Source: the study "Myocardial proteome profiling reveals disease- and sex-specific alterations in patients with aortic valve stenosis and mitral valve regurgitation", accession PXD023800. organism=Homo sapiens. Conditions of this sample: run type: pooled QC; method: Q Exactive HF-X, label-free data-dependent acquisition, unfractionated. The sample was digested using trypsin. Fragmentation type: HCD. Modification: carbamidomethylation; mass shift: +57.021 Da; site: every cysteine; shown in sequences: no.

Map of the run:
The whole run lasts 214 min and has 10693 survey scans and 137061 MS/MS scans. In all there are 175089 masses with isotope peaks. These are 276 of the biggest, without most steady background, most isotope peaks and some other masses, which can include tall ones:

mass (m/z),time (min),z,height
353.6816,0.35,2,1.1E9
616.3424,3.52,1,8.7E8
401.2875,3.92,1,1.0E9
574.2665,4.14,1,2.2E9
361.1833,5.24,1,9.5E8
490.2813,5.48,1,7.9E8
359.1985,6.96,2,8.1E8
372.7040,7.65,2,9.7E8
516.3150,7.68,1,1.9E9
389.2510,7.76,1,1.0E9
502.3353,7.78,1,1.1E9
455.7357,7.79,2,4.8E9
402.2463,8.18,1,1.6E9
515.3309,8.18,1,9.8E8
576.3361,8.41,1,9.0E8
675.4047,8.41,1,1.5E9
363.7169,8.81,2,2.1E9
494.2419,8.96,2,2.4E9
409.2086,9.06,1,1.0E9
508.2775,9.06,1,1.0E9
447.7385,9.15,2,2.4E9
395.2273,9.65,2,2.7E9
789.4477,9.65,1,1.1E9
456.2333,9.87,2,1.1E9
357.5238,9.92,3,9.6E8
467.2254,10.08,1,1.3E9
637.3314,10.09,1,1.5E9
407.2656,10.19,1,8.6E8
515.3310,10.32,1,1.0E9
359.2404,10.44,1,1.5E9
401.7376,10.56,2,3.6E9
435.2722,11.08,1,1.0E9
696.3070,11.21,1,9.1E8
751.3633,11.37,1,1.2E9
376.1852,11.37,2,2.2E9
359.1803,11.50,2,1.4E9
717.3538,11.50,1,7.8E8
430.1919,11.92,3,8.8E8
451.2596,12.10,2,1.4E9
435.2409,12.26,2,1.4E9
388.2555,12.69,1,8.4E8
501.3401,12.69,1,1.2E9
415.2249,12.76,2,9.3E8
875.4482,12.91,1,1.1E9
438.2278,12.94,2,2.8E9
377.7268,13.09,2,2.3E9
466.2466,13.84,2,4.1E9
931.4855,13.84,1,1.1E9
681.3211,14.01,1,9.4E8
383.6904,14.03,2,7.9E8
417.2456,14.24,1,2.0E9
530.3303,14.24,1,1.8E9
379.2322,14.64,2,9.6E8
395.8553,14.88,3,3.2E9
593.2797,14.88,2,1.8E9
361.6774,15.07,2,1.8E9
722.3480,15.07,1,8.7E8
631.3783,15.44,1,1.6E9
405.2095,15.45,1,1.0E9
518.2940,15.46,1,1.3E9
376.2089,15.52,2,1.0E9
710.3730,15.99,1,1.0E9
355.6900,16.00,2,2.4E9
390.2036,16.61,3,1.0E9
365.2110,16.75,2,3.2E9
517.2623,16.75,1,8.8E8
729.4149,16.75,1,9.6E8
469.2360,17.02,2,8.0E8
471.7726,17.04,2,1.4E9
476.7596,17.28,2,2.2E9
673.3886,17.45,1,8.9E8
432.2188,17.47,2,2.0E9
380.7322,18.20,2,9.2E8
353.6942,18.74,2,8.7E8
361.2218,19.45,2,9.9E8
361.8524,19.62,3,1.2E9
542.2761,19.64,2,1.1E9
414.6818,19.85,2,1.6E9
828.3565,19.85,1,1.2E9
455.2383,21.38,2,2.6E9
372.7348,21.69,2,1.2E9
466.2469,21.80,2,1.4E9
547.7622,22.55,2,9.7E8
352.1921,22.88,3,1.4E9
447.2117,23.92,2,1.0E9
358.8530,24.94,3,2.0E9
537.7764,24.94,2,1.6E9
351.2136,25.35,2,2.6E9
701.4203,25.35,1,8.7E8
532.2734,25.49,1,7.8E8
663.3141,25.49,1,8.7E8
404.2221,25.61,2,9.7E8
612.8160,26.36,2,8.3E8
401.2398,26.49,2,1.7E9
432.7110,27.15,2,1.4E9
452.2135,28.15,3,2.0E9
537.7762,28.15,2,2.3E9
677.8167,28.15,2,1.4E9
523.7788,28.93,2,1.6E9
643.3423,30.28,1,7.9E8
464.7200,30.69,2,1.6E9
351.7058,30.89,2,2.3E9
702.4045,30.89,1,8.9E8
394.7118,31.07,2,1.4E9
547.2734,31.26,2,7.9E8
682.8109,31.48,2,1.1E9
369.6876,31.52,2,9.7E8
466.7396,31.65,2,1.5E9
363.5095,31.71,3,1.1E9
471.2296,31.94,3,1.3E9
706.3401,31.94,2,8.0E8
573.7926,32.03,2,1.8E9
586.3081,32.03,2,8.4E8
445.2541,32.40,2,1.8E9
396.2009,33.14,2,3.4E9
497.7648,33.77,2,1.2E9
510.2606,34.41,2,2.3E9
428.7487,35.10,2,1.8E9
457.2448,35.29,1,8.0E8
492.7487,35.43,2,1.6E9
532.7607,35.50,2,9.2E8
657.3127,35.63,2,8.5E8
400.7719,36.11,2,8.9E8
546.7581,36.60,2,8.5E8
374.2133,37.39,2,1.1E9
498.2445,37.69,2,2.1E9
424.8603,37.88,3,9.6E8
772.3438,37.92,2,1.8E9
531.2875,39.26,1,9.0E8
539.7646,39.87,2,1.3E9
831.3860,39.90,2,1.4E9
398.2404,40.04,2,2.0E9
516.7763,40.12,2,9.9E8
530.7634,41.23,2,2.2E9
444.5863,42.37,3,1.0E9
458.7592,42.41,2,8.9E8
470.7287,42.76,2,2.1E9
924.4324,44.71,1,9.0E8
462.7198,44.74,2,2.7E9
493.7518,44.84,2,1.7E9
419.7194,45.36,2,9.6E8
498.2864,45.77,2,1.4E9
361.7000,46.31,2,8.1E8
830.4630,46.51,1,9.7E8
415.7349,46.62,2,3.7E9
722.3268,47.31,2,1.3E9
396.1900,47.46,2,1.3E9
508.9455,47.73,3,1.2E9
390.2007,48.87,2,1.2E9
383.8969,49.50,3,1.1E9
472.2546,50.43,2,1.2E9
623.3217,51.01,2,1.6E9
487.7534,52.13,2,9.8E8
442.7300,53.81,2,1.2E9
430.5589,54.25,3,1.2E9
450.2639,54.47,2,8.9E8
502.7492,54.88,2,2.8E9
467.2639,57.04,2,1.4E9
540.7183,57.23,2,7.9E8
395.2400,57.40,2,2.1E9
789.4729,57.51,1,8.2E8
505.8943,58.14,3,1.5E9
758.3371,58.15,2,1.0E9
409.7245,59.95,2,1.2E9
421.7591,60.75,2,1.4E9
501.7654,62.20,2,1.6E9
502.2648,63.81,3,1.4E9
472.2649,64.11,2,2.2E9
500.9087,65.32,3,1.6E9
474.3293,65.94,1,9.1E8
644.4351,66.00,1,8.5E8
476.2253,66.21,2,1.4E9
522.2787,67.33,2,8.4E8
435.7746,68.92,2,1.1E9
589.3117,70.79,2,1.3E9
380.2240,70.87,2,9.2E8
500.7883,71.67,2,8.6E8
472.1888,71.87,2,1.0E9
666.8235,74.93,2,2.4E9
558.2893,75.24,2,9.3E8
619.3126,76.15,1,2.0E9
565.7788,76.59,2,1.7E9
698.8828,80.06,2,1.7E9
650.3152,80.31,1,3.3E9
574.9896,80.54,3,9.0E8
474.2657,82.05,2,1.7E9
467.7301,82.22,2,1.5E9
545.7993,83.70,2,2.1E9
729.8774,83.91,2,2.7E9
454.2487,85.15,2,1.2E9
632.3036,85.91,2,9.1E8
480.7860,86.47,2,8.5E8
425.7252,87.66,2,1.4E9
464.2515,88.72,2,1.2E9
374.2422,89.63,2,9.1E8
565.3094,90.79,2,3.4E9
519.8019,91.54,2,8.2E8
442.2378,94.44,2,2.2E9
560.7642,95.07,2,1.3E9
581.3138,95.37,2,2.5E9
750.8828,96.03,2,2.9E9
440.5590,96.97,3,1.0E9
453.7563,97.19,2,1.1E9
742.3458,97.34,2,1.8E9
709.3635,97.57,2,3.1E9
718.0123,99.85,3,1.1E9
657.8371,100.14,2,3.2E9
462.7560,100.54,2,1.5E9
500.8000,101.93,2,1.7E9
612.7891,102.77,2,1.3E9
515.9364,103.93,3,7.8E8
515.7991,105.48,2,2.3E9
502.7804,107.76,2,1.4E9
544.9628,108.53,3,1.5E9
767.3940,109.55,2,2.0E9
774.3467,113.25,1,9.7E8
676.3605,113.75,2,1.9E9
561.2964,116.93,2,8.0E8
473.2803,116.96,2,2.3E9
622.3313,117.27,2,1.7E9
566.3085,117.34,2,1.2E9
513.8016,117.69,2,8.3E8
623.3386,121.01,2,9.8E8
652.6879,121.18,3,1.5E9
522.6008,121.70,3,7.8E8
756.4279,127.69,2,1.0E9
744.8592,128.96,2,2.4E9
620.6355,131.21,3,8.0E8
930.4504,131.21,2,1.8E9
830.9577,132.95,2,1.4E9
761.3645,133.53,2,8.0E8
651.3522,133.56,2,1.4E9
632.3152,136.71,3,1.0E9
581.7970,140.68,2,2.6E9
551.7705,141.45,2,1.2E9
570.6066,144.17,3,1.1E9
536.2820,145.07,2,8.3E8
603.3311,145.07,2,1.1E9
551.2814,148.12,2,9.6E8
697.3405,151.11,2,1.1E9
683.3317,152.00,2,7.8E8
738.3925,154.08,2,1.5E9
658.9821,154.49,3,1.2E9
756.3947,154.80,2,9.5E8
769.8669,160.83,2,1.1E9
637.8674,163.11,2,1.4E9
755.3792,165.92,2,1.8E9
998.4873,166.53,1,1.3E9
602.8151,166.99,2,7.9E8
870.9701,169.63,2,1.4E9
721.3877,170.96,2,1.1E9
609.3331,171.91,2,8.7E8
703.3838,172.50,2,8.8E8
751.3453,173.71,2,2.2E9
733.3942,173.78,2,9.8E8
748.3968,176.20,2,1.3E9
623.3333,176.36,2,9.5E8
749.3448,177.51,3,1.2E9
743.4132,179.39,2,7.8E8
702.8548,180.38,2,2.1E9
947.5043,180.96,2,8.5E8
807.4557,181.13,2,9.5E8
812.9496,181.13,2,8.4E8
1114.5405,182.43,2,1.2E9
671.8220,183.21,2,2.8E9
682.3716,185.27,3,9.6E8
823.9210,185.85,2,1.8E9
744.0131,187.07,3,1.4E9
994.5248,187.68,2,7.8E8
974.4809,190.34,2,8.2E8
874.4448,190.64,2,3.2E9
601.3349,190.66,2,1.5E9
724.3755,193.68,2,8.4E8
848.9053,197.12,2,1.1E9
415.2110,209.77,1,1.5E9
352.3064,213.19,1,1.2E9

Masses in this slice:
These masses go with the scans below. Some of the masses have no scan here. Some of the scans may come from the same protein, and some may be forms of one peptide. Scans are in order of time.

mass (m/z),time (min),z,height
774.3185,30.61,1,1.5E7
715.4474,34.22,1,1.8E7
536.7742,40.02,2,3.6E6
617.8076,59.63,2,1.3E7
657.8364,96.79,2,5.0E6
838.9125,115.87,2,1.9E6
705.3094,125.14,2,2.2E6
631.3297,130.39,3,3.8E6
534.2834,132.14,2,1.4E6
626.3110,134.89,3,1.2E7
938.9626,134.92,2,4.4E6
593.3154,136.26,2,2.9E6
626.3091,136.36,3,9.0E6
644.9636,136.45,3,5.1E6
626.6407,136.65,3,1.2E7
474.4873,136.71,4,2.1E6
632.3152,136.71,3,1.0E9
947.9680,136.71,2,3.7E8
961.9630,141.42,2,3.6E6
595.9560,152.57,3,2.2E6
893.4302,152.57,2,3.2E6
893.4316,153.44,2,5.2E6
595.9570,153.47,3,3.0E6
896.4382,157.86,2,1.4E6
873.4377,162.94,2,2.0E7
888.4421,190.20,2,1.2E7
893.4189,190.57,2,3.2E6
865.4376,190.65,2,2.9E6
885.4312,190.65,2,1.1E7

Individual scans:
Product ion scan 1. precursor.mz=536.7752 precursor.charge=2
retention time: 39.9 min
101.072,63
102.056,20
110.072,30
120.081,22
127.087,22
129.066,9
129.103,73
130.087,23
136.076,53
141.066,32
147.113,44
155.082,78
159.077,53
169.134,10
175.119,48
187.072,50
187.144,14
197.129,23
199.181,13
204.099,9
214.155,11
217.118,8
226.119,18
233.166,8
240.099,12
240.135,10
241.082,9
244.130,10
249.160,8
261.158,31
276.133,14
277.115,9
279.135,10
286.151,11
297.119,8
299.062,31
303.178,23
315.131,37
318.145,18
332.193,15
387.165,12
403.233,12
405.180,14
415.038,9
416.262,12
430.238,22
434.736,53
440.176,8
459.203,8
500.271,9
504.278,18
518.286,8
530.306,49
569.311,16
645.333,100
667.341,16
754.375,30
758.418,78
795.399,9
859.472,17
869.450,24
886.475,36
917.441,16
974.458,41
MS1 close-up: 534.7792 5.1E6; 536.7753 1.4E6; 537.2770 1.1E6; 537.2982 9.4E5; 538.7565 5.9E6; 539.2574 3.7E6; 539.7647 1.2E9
Assignments: 175.12 y1 +R, 303.18 y2 +Q, 416.26 y3 +L, 530.31 y4 +N, 645.33 y5 +D, 758.42 y6 +I, 886.48 y7 +Q, 187.07 b2 +GE, 315.13 b3 +Q, 286.15 y2-NH3, 869.45 y7-NH3, 434.74 y7-H2O²⁺, 297.12 b3-H2O, 159.08 a2, 101.07 immonium Q, 102.06 immonium E
Best match: GEQIDNLQR (confident, 99%)
Source protein: Myosin-7 (MYH7, P12883) (or a close relative)

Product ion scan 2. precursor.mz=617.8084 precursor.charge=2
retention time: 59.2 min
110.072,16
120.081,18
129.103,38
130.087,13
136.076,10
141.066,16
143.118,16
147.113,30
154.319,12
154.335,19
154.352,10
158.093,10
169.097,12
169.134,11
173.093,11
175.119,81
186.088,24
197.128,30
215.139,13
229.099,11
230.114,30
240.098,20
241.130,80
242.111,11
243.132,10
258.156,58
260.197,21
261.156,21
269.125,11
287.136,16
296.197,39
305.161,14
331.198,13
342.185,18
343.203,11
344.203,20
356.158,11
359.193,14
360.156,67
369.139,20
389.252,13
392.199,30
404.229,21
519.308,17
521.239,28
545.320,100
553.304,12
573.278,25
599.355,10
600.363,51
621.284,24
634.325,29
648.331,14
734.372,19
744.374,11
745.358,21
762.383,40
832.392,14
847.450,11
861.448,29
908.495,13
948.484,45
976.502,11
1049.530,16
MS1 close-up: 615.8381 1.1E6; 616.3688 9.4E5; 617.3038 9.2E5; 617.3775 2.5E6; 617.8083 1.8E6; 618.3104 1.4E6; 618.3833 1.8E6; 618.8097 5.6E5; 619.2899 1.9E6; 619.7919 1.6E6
Assignments: 147.11 y1 +K, 261.16 y2 +N, 392.20 y3 +M, 521.24 y4 +E, 634.33 y5 +I, 762.38 y6 +Q, 861.45 y7 +V, 948.48 y8 +S, 1049.53 y9 +T, 186.09 b3 +GGA, 287.14 b4 +T, 129.10 y1-H2O, 130.09 y1-NH3, 744.37 y6-H2O, 745.36 y6-NH3, 269.13 b4-H2O, 356.16 b5-H2O, 158.09 a3, 230.11 internal-GAT, 359.19 internal-ATSV
Best match: GGATSVQIEMNK (confident, 99%)
Source protein: Myosin-7 (MYH7, P12883) (or a close relative)

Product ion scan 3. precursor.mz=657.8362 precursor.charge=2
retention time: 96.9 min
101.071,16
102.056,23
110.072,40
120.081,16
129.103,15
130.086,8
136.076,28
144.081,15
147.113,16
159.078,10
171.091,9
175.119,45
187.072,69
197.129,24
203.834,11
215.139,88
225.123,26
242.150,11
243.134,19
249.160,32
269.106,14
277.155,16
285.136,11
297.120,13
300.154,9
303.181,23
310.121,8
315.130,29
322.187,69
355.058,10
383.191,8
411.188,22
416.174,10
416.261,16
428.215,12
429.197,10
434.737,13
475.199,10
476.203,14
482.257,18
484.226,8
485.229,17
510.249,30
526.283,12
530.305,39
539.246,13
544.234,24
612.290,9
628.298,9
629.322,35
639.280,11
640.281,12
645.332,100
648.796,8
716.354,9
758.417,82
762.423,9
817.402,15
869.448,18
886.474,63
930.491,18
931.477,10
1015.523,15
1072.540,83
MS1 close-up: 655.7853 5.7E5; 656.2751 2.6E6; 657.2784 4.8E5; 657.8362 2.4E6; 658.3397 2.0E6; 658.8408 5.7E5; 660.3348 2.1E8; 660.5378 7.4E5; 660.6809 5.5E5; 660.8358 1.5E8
Against scan 1, the neutral mass is about 242.12 Da heavier. The peaks in common include that scan's y1, y2, y3, y4, y5, y6 and y7. Moved by the same mass: scan 1's b2 to 429.20 (b4 here).
Assignments: 175.12 y1 +R, 303.18 y2 +Q, 416.26 y3 +L, 530.31 y4 +N, 645.33 y5 +D, 758.42 y6 +I, 886.47 y7 +Q, 1015.52 y8 +E, 1072.54 y9 +G, 243.13 b2 +EL, 300.15 b3 +G, 429.20 b4 +E, 869.45 y7-NH3, 434.74 y7-H2O²⁺, 225.12 b2-H2O, 411.19 b4-H2O, 539.25 b5-H2O, 102.06 a1, 215.14 a2, 159.08 internal-GE-CO, 187.07 internal-GE, 242.15 internal-QI, 297.12 internal-GEQ-H2O, 315.13 internal-GEQ, 428.22 internal-LGEQ, 101.07 immonium Q
Best match: ELGEQIDNLQR (confident, 99%)
Source protein: Myosin-7 (MYH7, P12883) (or a close relative)

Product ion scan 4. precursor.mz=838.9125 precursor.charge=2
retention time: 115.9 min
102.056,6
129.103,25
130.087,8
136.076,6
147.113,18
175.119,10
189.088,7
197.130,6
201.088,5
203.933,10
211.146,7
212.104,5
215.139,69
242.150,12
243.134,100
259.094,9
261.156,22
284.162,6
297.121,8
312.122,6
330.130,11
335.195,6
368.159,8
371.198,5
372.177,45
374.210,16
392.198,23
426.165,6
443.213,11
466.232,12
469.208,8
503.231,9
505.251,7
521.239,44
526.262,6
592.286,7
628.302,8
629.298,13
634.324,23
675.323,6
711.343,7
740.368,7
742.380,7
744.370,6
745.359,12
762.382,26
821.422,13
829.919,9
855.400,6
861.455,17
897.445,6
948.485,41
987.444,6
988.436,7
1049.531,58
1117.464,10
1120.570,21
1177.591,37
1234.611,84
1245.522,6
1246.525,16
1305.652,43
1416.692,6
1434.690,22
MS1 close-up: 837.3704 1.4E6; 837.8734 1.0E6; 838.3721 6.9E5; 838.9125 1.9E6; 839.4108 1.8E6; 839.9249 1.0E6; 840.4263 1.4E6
Against scan 2, the neutral mass is about 442.21 Da heavier. The peaks in common include scan 2's y2, y3, y4, y5, y6, y7, y8 and y9.
Assignments: 147.11 y1 +K, 261.16 y2 +N, 392.20 y3 +M, 521.24 y4 +E, 634.32 y5 +I, 762.38 y6 +Q, 861.46 y7 +V, 948.49 y8 +S, 1049.53 y9 +T, 1120.57 y10 +A, 1177.59 y11 +G, 1234.61 y12 +G, 1305.65 y13 +A, 1434.69 y14 +E, 243.13 b2 +LE, 372.18 b3 +E, 443.21 b4 +A, 129.10 y1-H2O, 130.09 y1-NH3, 503.23 y4-H2O, 744.37 y6-H2O, 745.36 y6-NH3, 466.23 y8-NH3²⁺, 215.14 a2, 189.09 internal-TS, 201.09 internal-EA, 242.15 internal-QI, 259.09 internal-EE, 312.12 internal-EEA-H2O, 330.13 internal-EEA, 102.06 immonium E
Best match: LEEAGGATSVQIEMNK (confident, 99%)
Source protein: Myosin-7 (MYH7, P12883) (or a close relative)

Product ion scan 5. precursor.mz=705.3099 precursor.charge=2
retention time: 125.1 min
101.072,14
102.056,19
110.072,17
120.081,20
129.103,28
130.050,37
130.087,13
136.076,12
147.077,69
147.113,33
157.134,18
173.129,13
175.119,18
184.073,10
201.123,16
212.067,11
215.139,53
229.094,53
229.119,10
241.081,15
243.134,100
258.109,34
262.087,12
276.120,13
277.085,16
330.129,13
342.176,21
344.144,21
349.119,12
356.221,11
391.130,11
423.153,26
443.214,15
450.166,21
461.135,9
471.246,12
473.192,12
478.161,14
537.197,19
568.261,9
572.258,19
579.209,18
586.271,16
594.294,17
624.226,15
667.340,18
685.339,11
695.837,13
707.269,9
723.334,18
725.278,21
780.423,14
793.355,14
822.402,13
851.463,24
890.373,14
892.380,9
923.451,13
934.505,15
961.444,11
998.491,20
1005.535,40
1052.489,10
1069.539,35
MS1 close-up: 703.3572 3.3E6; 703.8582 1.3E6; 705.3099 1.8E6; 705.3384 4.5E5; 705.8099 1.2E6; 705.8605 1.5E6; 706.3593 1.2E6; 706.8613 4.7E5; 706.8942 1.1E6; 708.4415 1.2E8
Assignments: 147.08 y1 +Q, 276.12 y2 +E, 423.15 y3 +M[Oxidation], 537.20 y4 +N, 624.23 y5 +S, 725.28 y6 +T, 243.13 b2 +LE, 356.22 b3 +L, 471.25 b4 +D, 586.27 b5 +D, 685.34 b6 +V, 130.05 y1-NH3, 258.11 y2-H2O, 707.27 y6-H2O, 568.26 b5-H2O, 667.34 b6-H2O, 215.14 a2, 330.13 internal-DDV, 344.14 internal-LDD, 349.12 internal-SNM[Oxidation], 391.13 internal-NM[Oxidation]E, 443.21 internal-LDDV, 450.17 internal-TSNM[Oxidation], 473.19 internal-ELDD, 478.16 internal-SNM[Oxidation]E, 101.07 immonium Q, 102.06 immonium E
Best match: LELDDVTSNM[Oxidation]EQ (confident, 99%)
Source protein: Myosin-7 (MYH7, P12883) (or a close relative)

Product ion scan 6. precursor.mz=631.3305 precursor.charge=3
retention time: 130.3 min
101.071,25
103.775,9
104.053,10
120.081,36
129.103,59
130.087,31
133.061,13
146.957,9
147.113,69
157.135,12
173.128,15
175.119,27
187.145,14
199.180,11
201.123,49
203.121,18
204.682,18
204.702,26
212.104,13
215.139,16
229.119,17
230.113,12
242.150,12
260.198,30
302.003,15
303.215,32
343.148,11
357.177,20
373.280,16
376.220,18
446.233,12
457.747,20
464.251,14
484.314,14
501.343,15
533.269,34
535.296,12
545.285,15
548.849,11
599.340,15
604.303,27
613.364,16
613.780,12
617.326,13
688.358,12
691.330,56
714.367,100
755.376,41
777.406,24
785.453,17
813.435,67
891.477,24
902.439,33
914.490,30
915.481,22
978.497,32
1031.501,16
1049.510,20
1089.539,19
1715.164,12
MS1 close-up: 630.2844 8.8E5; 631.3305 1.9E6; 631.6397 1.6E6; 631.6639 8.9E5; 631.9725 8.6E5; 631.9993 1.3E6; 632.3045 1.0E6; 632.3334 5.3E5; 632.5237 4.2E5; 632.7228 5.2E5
Assignments: 147.11 y1 +K, 260.20 y2 +I, 373.28 y3 +I, 187.15 y3²⁺, 501.34 y4 +Q, 891.48 y7 +NM[Oxidation]E, 446.23 y7²⁺, 978.50 y8 +S, 484.31 b4, 599.34 b5 +D, 714.37 b6 +D, 813.44 b7 +V, 914.49 b8 +T, 457.75 b8²⁺, 129.10 y1-H2O, 130.09 y1-NH3, 613.36 y5-NH3, 101.07 immonium Q, 104.05 immonium M
Best match: KLELDDVTSNM[Oxidation]EQIIK (confident, 99%)
Source protein: Myosin-7 (MYH7, P12883) (or a close relative)

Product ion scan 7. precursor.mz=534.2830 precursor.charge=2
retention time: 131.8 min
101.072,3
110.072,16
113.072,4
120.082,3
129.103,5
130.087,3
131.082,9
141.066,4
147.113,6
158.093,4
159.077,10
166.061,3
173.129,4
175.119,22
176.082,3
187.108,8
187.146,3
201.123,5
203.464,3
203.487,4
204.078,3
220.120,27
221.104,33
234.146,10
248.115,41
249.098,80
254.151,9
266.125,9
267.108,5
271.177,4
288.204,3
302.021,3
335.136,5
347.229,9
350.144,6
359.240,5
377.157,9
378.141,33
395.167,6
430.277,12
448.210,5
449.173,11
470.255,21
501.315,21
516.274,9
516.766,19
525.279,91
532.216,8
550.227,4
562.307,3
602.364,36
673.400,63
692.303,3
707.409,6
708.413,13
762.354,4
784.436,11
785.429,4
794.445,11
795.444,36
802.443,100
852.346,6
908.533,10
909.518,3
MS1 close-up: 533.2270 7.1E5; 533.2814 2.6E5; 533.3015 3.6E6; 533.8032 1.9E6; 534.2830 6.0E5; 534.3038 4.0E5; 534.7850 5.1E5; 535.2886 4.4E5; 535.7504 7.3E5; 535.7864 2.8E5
Assignments: 175.12 y1 +R, 288.20 y2 +L, 359.24 y3 +A, 430.28 y4 +A, 501.32 y5 +A, 602.36 y6 +T, 673.40 y7 +A, 802.44 y8 +E, 470.26 y9²⁺ +H, 266.13 b2 +QH, 395.17 b3 +E, 158.09 y1-NH3, 271.18 y2-NH3, 784.44 y8-H2O, 248.12 b2-H2O, 249.10 b2-NH3, 377.16 b3-H2O, 378.14 b3-NH3, 550.23 b5-NH3, 692.30 b7-NH3, 762.35 b8-H2O, 101.07 a1, 525.28 precursor-H2O²⁺, 267.11 internal-HE, 110.07 immonium H
Best match: QHEATAAALR (confident, 99%)
Source protein: Myosin-7 (MYH7, P12883) (or a close relative)

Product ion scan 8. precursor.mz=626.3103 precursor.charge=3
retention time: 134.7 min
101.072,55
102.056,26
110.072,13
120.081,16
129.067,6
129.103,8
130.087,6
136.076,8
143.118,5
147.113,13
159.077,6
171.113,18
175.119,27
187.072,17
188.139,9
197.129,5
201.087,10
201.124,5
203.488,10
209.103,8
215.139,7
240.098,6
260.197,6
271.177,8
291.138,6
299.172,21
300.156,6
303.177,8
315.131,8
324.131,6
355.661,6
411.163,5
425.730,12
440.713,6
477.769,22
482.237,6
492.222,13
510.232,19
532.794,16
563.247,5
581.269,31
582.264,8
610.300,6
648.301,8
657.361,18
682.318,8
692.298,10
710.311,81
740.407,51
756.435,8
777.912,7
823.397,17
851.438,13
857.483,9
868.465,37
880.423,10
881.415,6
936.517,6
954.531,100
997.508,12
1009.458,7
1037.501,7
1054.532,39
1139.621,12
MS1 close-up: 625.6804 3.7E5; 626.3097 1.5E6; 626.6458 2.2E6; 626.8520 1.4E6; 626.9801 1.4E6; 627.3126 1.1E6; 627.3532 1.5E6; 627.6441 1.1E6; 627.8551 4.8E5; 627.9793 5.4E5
Assignments: 175.12 y1 +R, 303.18 y2 +Q, 740.41 y6, 868.47 y7 +Q, 997.51 y8 +E, 1054.53 y9 +G, 209.10 b2 +HA, 324.13 b3 +D, 411.16 b4 +S, 510.23 b5 +V, 581.27 b6 +A, 291.14 b6²⁺, 710.31 b7 +E, 355.66 b7²⁺, 823.40 b8 +L, 880.42 b9 +G, 440.71 b9²⁺, 1009.46 b10 +E, 610.30 y5-NH3, 851.44 y7-NH3, 425.73 y7-H2O²⁺, 1037.50 y9-NH3, 492.22 b5-H2O, 692.30 b7-H2O, 482.24 a5, 682.32 a7, 143.12 internal-VA-CO, 159.08 internal-AD-CO, 171.11 internal-VA, 187.07 internal-AD, 201.09 internal-AE, 300.16 internal-VAE, 315.13 internal-GEQ, 101.07 immonium Q, 102.06 immonium E, 110.07 immonium H
Best match: HADSVAELGEQID[Dehydrated]NLQR (probable, 85%)
Source protein: Myosin-7 (MYH7, P12883) (or a close relative)

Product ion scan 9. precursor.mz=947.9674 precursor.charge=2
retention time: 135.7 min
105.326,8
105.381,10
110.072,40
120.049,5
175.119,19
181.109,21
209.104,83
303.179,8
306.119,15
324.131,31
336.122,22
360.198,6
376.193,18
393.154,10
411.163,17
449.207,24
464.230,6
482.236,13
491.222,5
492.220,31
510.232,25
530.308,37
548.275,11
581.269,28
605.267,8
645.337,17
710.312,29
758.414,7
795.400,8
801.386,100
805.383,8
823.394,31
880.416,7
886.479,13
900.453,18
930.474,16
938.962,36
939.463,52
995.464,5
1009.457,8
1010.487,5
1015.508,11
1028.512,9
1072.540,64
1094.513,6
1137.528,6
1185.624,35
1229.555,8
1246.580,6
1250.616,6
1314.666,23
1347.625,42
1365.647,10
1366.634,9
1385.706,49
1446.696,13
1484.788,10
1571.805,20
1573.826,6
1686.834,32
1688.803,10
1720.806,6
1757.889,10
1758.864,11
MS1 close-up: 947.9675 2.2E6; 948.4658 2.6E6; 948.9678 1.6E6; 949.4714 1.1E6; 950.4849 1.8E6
Against scan 8, the neutral mass is about 18.01 Da heavier. Recurring here: scan 8's b5, b6, b7, b8, b9, b10, y1 and y2. Moved by the same mass: that scan's y6 to 758.41, y7 to 886.48, y8 to 1015.51, y9 to 1072.54.
Assignments: 175.12 y1 +R, 303.18 y2 +Q, 530.31 y4 +NL, 645.34 y5 +D, 758.41 y6 +I, 886.48 y7 +Q, 1015.51 y8 +E, 1072.54 y9 +G, 1185.62 y10 +L, 1314.67 y11 +E, 1385.71 y12 +A, 1484.79 y13 +V, 1571.81 y14 +S, 1686.83 y15 +D, 1757.89 y16 +A, 209.10 b2 +HA, 324.13 b3 +D, 411.16 b4 +S, 510.23 b5 +V, 581.27 b6 +A, 710.31 b7 +E, 823.39 b8 +L, 880.42 b9 +G, 1009.46 b10 +E, 1137.53 b11 +Q, 1250.62 b12 +I, 1365.65 b13 +D, 1720.81 b16 +NLQ, 306.12 b3-H2O, 393.15 b4-H2O, 492.22 b5-H2O, 805.38 b8-H2O, 1347.63 b13-H2O, 181.11 a2, 482.24 a5, 795.40 a8, 938.96 precursor-H2O²⁺, 939.46 precursor-NH3²⁺, 110.07 immonium H
Best match: HADSVAELGEQIDNLQR (confident, 99%)
Source protein: Myosin-7 (MYH7, P12883) (or a close relative)

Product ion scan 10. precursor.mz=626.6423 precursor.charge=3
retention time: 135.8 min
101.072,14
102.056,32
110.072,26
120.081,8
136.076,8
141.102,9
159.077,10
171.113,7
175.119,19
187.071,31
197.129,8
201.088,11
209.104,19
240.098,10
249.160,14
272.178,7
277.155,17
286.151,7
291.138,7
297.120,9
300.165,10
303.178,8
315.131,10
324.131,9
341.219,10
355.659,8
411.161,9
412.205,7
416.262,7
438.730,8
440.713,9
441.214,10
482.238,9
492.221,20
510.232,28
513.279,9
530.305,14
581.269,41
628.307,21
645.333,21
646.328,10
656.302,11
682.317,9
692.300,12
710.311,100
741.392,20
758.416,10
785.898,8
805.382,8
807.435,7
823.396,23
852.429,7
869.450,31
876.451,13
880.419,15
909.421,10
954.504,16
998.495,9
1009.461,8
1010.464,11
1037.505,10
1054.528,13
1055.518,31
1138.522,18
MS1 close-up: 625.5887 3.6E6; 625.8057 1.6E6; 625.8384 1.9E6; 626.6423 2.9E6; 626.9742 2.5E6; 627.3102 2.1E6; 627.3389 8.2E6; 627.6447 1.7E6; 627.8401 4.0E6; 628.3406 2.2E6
Assignments: no assignments
Best match: none found

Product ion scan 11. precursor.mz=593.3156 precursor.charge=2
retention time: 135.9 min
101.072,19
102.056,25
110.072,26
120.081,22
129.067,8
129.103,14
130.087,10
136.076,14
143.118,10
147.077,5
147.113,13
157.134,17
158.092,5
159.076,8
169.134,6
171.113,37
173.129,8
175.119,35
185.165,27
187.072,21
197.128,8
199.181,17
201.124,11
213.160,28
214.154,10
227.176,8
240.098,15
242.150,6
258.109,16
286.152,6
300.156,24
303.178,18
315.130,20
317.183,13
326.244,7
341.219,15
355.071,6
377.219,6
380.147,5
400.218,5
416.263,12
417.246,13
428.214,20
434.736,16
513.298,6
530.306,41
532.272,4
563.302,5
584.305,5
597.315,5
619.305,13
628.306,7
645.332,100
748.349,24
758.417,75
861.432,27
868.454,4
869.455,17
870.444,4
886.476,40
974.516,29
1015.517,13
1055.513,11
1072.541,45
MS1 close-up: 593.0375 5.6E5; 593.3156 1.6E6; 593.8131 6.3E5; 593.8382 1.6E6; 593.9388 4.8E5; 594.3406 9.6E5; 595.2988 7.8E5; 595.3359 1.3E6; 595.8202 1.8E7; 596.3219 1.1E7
Relative to scan 1, the neutral mass is about 113.08 Da heavier. Shared peaks include scan 1's y1, y2, y3, y4, y5, y6 and y7. Moved by the same mass: that scan's b2 to 300.16 (b3 here), b3 to 428.21 (b4 here).
Assignments: 175.12 y1 +R, 303.18 y2 +Q, 416.26 y3 +L, 530.31 y4 +N, 645.33 y5 +D, 758.42 y6 +I, 886.48 y7 +Q, 1015.52 y8 +E, 1072.54 y9 +G, 171.11 b2 +LG, 300.16 b3 +E, 428.21 b4 +Q, 158.09 y1-NH3, 286.15 y2-NH3, 628.31 y5-NH3, 869.46 y7-NH3, 434.74 y7-H2O²⁺, 1055.51 y9-NH3, 143.12 a2, 400.22 a4, 584.31 precursor-H2O²⁺, 159.08 internal-GE-CO, 187.07 internal-GE, 214.15 internal-QI-CO, 240.10 internal-EQ-H2O, 242.15 internal-QI, 258.11 internal-EQ, 315.13 internal-GEQ, 101.07 immonium Q, 102.06 immonium E
Best match: LGEQIDNLQR (confident, 99%)
Source protein: Myosin-7 (MYH7, P12883) (or a close relative)

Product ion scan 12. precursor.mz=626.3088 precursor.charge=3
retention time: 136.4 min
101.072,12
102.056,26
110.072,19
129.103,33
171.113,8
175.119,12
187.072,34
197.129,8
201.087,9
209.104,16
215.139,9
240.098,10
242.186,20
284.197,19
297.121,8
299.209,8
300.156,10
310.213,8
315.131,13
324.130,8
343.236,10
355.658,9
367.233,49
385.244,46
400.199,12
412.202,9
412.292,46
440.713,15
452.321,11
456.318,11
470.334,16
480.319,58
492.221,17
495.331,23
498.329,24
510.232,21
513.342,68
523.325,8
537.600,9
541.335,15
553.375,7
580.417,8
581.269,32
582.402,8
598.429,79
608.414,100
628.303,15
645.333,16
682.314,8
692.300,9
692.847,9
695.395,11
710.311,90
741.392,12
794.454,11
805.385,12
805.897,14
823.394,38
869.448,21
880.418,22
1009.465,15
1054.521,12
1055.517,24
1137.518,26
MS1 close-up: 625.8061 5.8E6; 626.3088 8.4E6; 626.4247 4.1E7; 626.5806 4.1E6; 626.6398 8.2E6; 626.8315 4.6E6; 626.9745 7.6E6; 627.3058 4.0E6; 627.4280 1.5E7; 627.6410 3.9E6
Assignments: no assignments
Best match: unidentified

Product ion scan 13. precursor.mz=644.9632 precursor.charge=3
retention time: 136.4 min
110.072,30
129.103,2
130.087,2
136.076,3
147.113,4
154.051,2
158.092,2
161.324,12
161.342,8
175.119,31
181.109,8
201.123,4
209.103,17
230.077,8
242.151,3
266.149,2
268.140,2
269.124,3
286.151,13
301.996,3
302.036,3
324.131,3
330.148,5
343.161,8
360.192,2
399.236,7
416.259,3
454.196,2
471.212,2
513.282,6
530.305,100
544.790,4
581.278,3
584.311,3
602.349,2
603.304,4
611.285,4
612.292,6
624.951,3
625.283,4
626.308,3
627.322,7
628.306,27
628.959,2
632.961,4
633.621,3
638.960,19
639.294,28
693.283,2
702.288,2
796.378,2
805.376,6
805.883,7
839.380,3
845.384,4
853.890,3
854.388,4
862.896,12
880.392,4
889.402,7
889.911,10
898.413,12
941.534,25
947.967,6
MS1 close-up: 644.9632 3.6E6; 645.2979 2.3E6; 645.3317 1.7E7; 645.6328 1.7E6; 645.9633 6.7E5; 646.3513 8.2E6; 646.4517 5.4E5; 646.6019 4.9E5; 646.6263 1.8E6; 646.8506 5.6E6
Compared with scan 9, the neutral mass is about 37.95 Da heavier. Shared peaks include scan 9's b2, b3, b6, y1 and y4. Shifted by that mass: scan 9's y6 to 796.38.
Assignments: 175.12 y1 +R, 416.26 y3 +LQ, 530.31 y4 +N, 796.38 y6 +ID[Cation:Ca], 612.29 y10²⁺, 805.38 y14²⁺, 862.90 y15²⁺ +D, 898.41 y16²⁺ +A, 209.10 b2 +HA, 324.13 b3 +D, 581.28 b6 +SVA, 702.29 b13²⁺, 158.09 y1-NH3, 286.15 y2-NH3, 399.24 y3-NH3, 513.28 y4-NH3, 454.20 y7-NH3²⁺, 853.89 y15-H2O²⁺, 854.39 y15-NH3²⁺, 889.40 y16-H2O²⁺, 889.91 y16-NH3²⁺, 693.28 b13-H2O²⁺, 181.11 a2, 638.96 precursor-H2O³⁺, 639.29 precursor-NH3³⁺, 242.15 internal-QI, 110.07 immonium H, 805.88 y14²⁺ iso1
Best match: HADSVAELGEQIDNLQR plus a calcium ion in place of two protons (+37.947 Da), site not determined (probable, 90%)
Source protein: Myosin-7 (MYH7, P12883) (or a close relative)

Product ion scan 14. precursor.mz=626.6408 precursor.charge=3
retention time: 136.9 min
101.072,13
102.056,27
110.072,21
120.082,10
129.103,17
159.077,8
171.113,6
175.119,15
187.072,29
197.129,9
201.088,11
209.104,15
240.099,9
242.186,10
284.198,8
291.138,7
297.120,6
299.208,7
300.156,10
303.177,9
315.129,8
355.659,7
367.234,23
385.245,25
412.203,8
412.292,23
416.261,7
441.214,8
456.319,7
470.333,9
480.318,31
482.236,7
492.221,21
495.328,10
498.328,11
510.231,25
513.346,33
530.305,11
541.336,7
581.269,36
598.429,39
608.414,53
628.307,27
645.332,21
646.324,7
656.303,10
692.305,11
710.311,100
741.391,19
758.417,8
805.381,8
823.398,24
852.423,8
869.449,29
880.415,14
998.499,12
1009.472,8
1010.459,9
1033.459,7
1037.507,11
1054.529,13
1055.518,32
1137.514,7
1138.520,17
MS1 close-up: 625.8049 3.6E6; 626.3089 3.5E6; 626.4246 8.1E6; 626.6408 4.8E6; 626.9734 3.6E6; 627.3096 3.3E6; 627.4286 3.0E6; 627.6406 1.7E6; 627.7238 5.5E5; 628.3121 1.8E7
Against scan 9, the neutral mass is about 17.02 Da lighter. Shared peaks include that scan's b7, b8, b9, y1, y2, y4, y5 and y6. Shifted by that mass: that scan's y7 to 869.45, y8 to 998.50, y9 to 1055.52.
Assignments: 175.12 y1 +R, 303.18 y2 +Q, 416.26 y3 +L, 530.31 y4 +N, 645.33 y5 +D, 758.42 y6 +I, 869.45 y7 +Q[Ammonia-loss], 998.50 y8 +E, 1055.52 y9 +G, 209.10 b2 +HA, 510.23 b5 +DSV, 581.27 b6 +A, 291.14 b6²⁺, 710.31 b7 +E, 355.66 b7²⁺, 823.40 b8 +L, 412.20 b8²⁺, 880.42 b9 +G, 628.31 y5-NH3, 741.39 y6-NH3, 852.42 y7-NH3, 1037.51 y9-H2O, 492.22 b5-H2O, 692.31 b7-H2O, 805.38 b8-H2O, 482.24 a5, 159.08 internal-AD-CO, 171.11 internal-VA, 187.07 internal-AD, 201.09 internal-AE, 300.16 internal-VAE, 101.07 immonium Q, 102.06 immonium E, 110.07 immonium H
Best match: HADSVAELGEQ[Ammonia-loss]IDNLQR (possible, 60%); HADSVAELGEQIDN[Ammonia-loss]LQR (unlikely, 5%)
Source protein: Myosin-7 (MYH7, P12883) (or a close relative), if the peptide is right

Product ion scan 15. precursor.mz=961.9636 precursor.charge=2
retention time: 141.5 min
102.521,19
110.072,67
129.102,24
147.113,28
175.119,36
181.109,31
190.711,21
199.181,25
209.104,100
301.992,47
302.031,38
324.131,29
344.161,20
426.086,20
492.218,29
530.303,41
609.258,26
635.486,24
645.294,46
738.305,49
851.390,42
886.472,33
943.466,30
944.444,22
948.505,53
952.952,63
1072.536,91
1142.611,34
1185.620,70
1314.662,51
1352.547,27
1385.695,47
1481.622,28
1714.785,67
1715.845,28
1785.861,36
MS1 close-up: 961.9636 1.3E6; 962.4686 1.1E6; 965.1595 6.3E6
Relative to scan 9, the neutral mass is about 27.99 Da heavier. The peaks in common include scan 9's b3, y1, y4, y7, y9, y10, y11 and y12. Shifted by that mass: scan 9's b6 to 609.26, b7 to 738.31, b8 to 851.39, y16 to 1785.86.
Assignments: 175.12 y1 +R, 530.30 y4 +NLQ, 886.47 y7 +QID, 1072.54 y9 +GE, 1185.62 y10 +L, 1314.66 y11 +E, 1385.70 y12 +A, 1785.86 y16, 209.10 b2 +HA, 324.13 b3 +D, 609.26 b6 +S[Formyl]VA, 738.31 b7 +E, 851.39 b8 +L, 181.11 a2, 952.95 precursor-H2O²⁺, 110.07 immonium H
Best match: HADS[Formyl]VAELGEQIDNLQR (probable, 85%)
Source protein: Myosin-7 (MYH7, P12883) (or a close relative)

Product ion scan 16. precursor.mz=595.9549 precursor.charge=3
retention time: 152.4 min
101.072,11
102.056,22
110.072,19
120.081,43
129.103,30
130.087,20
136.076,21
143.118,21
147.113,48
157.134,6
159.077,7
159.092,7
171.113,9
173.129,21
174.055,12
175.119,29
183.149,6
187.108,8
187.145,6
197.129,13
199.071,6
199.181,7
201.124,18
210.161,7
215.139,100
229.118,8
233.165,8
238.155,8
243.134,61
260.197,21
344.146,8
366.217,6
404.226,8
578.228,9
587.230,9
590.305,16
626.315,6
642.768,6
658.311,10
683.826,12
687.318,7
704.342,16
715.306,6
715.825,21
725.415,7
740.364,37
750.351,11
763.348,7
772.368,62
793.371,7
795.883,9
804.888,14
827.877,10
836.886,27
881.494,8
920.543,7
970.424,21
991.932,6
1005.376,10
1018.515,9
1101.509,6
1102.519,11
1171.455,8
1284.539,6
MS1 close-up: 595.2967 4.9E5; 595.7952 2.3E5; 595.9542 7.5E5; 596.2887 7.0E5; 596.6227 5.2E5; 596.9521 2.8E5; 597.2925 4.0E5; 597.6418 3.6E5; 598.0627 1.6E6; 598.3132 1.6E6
Relative to scan 6, this peptide measures about 106.13 Da lighter. Recurring here: scan 6's y1, y2 and y3²⁺.
Assignments: 147.11 y1 +K, 260.20 y2 +I, 187.15 y3²⁺ +I, 1101.51 y9, 658.31 y11²⁺ +DV, 715.83 y12²⁺ +D, 772.37 y13²⁺ +L, 836.89 y14²⁺ +E, 243.13 b2 +LE, 129.10 y1-H2O, 130.09 y1-NH3, 626.32 y11-CH4SO²⁺, 683.83 y12-CH4SO²⁺, 740.36 y13-CH4SO²⁺, 804.89 y14-CH4SO²⁺, 827.88 y14-H2O²⁺, 970.42 b9-NH3, 215.14 a2, 173.13 internal-VT-CO, 201.12 internal-VT, 229.12 internal-LD, 344.15 internal-LDD, 101.07 immonium Q, 102.06 immonium E
Best match: LELDDVTSNM[Oxidation]EQIIK, carrying a sodium ion in place of a proton (+21.982 Da) at an undetermined site (probable, 90%)
Source protein: Myosin-7 (MYH7, P12883) (or a close relative)

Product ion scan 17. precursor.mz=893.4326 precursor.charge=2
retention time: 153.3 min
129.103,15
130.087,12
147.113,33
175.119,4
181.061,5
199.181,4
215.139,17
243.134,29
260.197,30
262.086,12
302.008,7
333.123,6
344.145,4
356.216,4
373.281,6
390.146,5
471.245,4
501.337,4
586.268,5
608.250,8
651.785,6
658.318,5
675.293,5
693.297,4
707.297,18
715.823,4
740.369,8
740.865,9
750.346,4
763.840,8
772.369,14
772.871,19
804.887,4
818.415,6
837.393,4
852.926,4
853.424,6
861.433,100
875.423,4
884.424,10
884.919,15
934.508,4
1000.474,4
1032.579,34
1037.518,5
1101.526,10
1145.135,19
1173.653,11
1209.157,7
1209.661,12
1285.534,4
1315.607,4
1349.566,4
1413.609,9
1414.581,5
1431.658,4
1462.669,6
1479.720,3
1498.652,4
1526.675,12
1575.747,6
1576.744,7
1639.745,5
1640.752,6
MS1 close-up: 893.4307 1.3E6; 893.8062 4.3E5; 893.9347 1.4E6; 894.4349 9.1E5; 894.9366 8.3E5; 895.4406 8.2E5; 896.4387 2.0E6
Same neutral mass as scan 16, at another charge. The peaks in common include that scan's b2, y1, y2, y9, y11²⁺, y12²⁺ and y13²⁺.
Assignments: 147.11 y1 +K, 260.20 y2 +I, 373.28 y3 +I, 501.34 y4 +Q, 1000.47 y8, 1101.53 y9 +T, 1315.61 y11 +DV, 658.32 y11²⁺, 715.82 y12²⁺ +D, 772.37 y13²⁺ +L, 243.13 b2 +LE, 356.22 b3 +L, 471.25 b4 +D, 586.27 b5 +D, 1285.53 b11, 1413.61 b12 +Q, 1526.68 b13 +I, 1639.75 b14 +I, 129.10 y1-H2O, 130.09 y1-NH3, 1037.52 y9-CH4SO, 740.37 y13-CH4SO²⁺, 763.84 y13-NH3²⁺, 1462.67 b13-CH4SO, 1575.75 b14-CH4SO, 215.14 a2, 861.43 precursor-CH4SO²⁺, 884.42 precursor-H2O²⁺, 884.92 precursor-NH3²⁺, 344.15 internal-LDD, 740.87 y13-CH4SO²⁺ iso1, 772.87 y13²⁺ iso1, 1576.74 b14-CH4SO iso1, 1640.75 b14 iso1
Best match: LELDDVTSNM[Oxidation]EQIIK and a sodium ion in place of a proton (+21.982 Da), position not fixed by the fragments (probable, 90%)
Source protein: Myosin-7 (MYH7, P12883) (or a close relative)

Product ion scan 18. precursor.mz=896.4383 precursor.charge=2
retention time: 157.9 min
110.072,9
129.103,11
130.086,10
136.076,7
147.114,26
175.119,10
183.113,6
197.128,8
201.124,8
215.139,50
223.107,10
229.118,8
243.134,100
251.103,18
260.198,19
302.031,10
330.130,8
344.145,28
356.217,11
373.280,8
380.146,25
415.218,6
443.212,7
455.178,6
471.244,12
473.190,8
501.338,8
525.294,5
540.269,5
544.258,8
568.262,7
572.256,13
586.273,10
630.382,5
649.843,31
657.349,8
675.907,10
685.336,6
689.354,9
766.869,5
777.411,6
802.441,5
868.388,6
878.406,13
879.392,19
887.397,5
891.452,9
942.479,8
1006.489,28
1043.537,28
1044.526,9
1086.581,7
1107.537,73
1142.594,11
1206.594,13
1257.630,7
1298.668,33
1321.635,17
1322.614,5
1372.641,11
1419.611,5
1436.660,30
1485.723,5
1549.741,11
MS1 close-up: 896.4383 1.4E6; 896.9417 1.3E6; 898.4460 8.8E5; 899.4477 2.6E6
Against scan 17, the neutral mass is about 6.01 Da heavier. Recurring here: scan 17's b2, b3, b4, b5, y1, y2, y3 and y4. Shifted by that mass: that scan's b12 to 1419.61, y8 to 1006.49, y9 to 1107.54, y11 to 1321.64.
Assignments: 147.11 y1 +K, 260.20 y2 +I, 373.28 y3 +I, 501.34 y4 +Q, 630.38 y5 +E, 777.41 y6 +M[Oxidation], 891.45 y7 +N, 1006.49 y8 +S[Formyl], 1107.54 y9 +T, 1206.59 y10 +V, 1321.64 y11 +D, 1436.66 y12 +D, 1549.74 y13 +L, 243.13 b2 +LE, 356.22 b3 +L, 471.24 b4 +D, 586.27 b5 +D, 685.34 b6 +V, 1419.61 b12, 129.10 y1-H2O, 130.09 y1-NH3, 1043.54 y9-CH4SO, 1257.63 y11-CH4SO, 766.87 y13-NH3²⁺, 568.26 b5-H2O, 215.14 a2, 657.35 a6, 183.11 internal-VT-H2O, 201.12 internal-VT, 229.12 internal-LD, 330.13 internal-DDV, 344.15 internal-LDD, 443.21 internal-LDDV, 473.19 internal-ELDD
Best match: LELDDVTS[Formyl]NM[Oxidation]EQIIK (probable, 90%)
Source protein: Myosin-7 (MYH7, P12883) (or a close relative)

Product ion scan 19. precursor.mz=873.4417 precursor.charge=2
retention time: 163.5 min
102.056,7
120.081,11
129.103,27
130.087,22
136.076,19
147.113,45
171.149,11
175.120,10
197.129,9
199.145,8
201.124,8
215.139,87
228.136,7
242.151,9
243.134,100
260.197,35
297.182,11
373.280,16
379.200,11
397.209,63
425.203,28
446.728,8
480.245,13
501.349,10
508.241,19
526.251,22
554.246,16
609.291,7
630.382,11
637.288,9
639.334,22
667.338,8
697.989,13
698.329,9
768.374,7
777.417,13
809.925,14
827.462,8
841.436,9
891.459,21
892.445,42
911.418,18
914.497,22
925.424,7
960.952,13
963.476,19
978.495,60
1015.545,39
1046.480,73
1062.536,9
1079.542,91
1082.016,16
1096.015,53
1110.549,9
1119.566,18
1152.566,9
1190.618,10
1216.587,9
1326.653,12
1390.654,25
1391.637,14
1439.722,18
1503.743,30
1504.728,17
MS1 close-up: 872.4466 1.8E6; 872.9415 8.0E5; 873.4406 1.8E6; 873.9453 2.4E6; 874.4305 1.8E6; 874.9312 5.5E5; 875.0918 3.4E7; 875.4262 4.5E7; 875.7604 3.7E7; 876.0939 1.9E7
Assignments: 147.11 y1 +K, 260.20 y2 +I, 373.28 y3 +I, 630.38 y5 +EQ, 777.42 y6 +M[Oxidation], 891.46 y7 +N, 978.50 y8 +S, 1079.54 y9 +T, 1390.65 y12 +D[Dehydrated]DV, 1503.74 y13 +L, 243.13 b2 +LE, 667.34 b6, 768.37 b7 +T, 129.10 y1-H2O, 130.09 y1-NH3, 827.46 y7-CH4SO, 914.50 y8-CH4SO, 1015.55 y9-CH4SO, 1326.65 y12-CH4SO, 215.14 a2, 639.33 a6, 841.44 precursor-CH4SO²⁺, 201.12 internal-VT, 242.15 internal-QI, 425.20 internal-LD[Dehydrated]DV, 102.06 immonium E
Best match: LELD[Dehydrated]DVTSNM[Oxidation]EQIIK (possible, 45%); LELDD[Dehydrated]VTSNM[Oxidation]EQIIK (possible, 45%)
Source protein: Myosin-7 (MYH7, P12883) (or a close relative)

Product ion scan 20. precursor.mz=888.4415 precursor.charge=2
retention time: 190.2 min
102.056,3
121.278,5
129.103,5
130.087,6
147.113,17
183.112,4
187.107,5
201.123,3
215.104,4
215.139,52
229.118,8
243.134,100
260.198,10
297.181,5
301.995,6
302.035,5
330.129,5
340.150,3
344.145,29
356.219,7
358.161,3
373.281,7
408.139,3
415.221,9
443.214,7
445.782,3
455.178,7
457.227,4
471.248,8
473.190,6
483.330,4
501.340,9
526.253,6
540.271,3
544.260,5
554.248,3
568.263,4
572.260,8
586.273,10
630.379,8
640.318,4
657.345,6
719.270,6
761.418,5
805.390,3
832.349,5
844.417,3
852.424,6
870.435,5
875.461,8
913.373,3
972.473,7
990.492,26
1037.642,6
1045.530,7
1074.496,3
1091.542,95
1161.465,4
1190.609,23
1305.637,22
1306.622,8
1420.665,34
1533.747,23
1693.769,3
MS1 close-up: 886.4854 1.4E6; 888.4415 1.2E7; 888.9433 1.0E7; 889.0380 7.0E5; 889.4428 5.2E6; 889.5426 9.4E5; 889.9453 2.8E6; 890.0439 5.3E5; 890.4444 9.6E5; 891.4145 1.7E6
Against scan 18, the neutral mass is about 15.99 Da lighter. Recurring here: scan 18's b3, b4, b5, y1, y2, y3, y4 and y5. Moved by the same mass: that scan's y6 to 761.42, y7 to 875.46, y8 to 990.49, y9 to 1091.54, y10 to 1190.61.
Assignments: 147.11 y1 +K, 260.20 y2 +I, 373.28 y3 +I, 501.34 y4 +Q, 630.38 y5 +E, 761.42 y6 +M, 875.46 y7 +N, 990.49 y8 +S[Formyl], 1091.54 y9 +T, 1190.61 y10 +V, 1305.64 y11 +D, 1420.67 y12 +D, 1533.75 y13 +L, 243.13 b2 +LE, 356.22 b3 +L, 471.25 b4 +D, 586.27 b5 +D, 129.10 y1-H2O, 130.09 y1-NH3, 483.33 y4-H2O, 568.26 b5-H2O, 215.14 a2, 183.11 internal-VT-H2O, 187.11 internal-DV-CO, 201.12 internal-VT, 215.10 internal-DV, 229.12 internal-LD, 330.13 internal-DDV, 340.15 internal-ELD-H2O, 344.15 internal-LDD, 358.16 internal-ELD, 443.21 internal-LDDV, 473.19 internal-ELDD, 102.06 immonium E
Best match: LELDDVTS[Formyl]NMEQIIK (probable, 90%)
Source protein: Myosin-7 (MYH7, P12883) (or a close relative)

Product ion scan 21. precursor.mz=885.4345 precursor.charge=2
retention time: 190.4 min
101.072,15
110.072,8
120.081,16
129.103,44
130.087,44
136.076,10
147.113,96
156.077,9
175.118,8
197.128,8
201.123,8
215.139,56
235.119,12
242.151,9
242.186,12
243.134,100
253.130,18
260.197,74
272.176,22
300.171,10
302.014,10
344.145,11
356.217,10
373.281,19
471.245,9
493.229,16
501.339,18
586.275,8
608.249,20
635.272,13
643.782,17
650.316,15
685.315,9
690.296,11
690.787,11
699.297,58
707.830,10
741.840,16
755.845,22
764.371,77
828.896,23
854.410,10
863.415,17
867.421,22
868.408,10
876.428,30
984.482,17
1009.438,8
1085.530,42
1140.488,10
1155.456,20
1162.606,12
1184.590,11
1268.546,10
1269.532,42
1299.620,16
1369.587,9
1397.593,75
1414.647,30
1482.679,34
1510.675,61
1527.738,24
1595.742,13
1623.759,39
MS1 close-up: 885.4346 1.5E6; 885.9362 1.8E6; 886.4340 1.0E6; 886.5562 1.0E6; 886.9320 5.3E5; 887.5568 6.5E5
Assignments: no assignments
Best match: unassigned

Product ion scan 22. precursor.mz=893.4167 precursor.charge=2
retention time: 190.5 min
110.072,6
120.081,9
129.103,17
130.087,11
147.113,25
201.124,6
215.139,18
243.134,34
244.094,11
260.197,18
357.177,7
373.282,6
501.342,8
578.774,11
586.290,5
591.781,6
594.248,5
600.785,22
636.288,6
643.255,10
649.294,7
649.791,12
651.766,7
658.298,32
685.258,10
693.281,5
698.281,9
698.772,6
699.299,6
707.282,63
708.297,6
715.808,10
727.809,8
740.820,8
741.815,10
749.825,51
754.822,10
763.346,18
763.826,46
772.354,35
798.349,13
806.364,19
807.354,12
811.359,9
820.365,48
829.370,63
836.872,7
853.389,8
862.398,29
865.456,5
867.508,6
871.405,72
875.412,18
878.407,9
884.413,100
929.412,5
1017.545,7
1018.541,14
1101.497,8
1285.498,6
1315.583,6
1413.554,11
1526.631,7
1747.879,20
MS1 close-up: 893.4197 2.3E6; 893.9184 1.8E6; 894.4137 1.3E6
Assignments: no assignments
Best match: unassigned

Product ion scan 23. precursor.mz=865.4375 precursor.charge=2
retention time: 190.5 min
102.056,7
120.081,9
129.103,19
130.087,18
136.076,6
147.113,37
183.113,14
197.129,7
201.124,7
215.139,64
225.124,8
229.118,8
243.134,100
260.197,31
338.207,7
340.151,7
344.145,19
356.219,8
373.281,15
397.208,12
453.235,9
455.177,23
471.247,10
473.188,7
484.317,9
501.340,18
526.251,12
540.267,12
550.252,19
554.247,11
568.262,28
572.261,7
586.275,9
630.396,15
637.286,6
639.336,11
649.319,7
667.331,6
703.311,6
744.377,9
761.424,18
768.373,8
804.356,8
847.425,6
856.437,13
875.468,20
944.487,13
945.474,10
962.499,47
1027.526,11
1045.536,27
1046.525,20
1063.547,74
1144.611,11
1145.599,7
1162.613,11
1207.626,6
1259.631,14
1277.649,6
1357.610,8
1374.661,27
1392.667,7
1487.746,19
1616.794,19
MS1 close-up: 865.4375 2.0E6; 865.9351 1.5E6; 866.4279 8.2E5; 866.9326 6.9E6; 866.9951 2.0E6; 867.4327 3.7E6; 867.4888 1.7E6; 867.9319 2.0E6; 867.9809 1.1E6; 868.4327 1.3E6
Against scan 20, this peptide measures about 46.01 Da lighter. Recurring here: scan 20's b3, b4, y1, y2, y3, y4, y6 and y7. Shifted by that mass: scan 20's y11 to 1259.63, y12 to 1374.66, y13 to 1487.75.
Assignments: 147.11 y1 +K, 260.20 y2 +I, 373.28 y3 +I, 501.34 y4 +Q, 761.42 y6 +ME, 875.47 y7 +N, 962.50 y8 +S, 1063.55 y9 +T, 1162.61 y10 +V, 1259.63 y11 +D[Dehydrated], 1374.66 y12 +D, 1487.75 y13 +L, 744.38 y13²⁺, 1616.79 y14 +E, 243.13 b2 +LE, 356.22 b3 +L, 471.25 b4 +D, 568.26 b5 +D[Dehydrated], 667.33 b6 +V, 768.37 b7 +T, 129.10 y1-H2O, 130.09 y1-NH3, 484.32 y4-NH3, 944.49 y8-H2O, 945.47 y8-NH3, 1045.54 y9-H2O, 1046.53 y9-NH3, 1144.61 y10-H2O, 1145.60 y10-NH3, 225.12 b2-H2O, 338.21 b3-H2O, 453.24 b4-H2O, 550.25 b5-H2O, 649.32 b6-H2O, 215.14 a2, 540.27 a5, 639.34 a6, 856.44 precursor-H2O²⁺, 183.11 internal-VT-H2O, 201.12 internal-VT, 229.12 internal-LD, 455.18 internal-ELDD[Dehydrated], 102.06 immonium E
Best match: LELDD[Dehydrated]VTSNMEQIIK (likely, 75%); LELD[Dehydrated]DVTSNMEQIIK (unlikely, 15%)
Source protein: Myosin-7 (MYH7, P12883) (or a close relative)

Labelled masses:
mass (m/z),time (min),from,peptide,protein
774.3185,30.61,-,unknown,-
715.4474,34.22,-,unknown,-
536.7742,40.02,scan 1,GEQIDNLQR,MYH7 (or a close relative)
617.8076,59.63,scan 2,GGATSVQIEMNK,MYH7 (or a close relative)
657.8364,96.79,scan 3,ELGEQIDNLQR,MYH7 (or a close relative)
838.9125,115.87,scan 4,LEEAGGATSVQIEMNK,MYH7 (or a close relative)
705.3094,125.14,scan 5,LELDDVTSNM[Oxidation]EQ,MYH7 (or a close relative)
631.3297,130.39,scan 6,KLELDDVTSNM[Oxidation]EQIIK,MYH7 (or a close relative)
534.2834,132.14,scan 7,QHEATAAALR,MYH7 (or a close relative)
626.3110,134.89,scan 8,HADSVAELGEQID[Dehydrated]NLQR,MYH7 (or a close relative)
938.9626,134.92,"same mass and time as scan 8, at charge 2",HADSVAELGEQID[Dehydrated]NLQR,MYH7 (or a close relative)
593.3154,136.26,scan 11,LGEQIDNLQR,MYH7 (or a close relative)
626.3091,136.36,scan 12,unknown,-
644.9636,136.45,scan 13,"HADSVAELGEQIDNLQR, carrying a calcium ion in place of two protons (+37.947 Da) at an undetermined site",MYH7 (or a close relative)
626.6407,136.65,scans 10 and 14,HADSVAELGEQ[Ammonia-loss]IDNLQR (uncertain),"MYH7 (or a close relative), if the peptide is right"
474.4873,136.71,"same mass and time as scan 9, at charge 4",HADSVAELGEQIDNLQR,MYH7 (or a close relative)
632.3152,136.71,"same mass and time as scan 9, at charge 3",HADSVAELGEQIDNLQR,MYH7 (or a close relative)
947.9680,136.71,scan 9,HADSVAELGEQIDNLQR,MYH7 (or a close relative)
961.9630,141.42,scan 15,HADS[Formyl]VAELGEQIDNLQR,MYH7 (or a close relative)
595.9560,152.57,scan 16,LELDDVTSNM[Oxidation]EQIIK with a sodium ion in place of a proton (+21.982 Da); the site is not settled,MYH7 (or a close relative)
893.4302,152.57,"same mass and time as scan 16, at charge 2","LELDDVTSNM[Oxidation]EQIIK plus a sodium ion in place of a proton (+21.982 Da), site not determined",MYH7 (or a close relative)
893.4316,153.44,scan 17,"LELDDVTSNM[Oxidation]EQIIK plus a sodium ion in place of a proton (+21.982 Da), site not determined",MYH7 (or a close relative)
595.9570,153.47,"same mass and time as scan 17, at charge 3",LELDDVTSNM[Oxidation]EQIIK with a sodium ion in place of a proton (+21.982 Da); the site is not settled,MYH7 (or a close relative)
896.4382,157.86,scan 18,LELDDVTS[Formyl]NM[Oxidation]EQIIK,MYH7 (or a close relative)
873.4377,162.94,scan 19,LELD[Dehydrated]DVTSNM[Oxidation]EQIIK (site uncertain),MYH7 (or a close relative)
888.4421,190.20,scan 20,LELDDVTS[Formyl]NMEQIIK,MYH7 (or a close relative)
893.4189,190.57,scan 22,unknown,-
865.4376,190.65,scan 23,LELDD[Dehydrated]VTSNMEQIIK (site uncertain),MYH7 (or a close relative)
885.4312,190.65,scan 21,unknown,-

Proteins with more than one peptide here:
- Scans 1, 2, 3, 4, 5, 6, 7, 8, 9, 11, 13, 15, 16, 17, 18, 19, 20 and 23: 10 peptides of Myosin-7 (MYH7, P12883). These scans cover residues 1150-1165, 1184-1193, 1196-1212 and 1225-1240 of its 1935 residues. Each could also come from a close relative. Scan 14 may belong here too.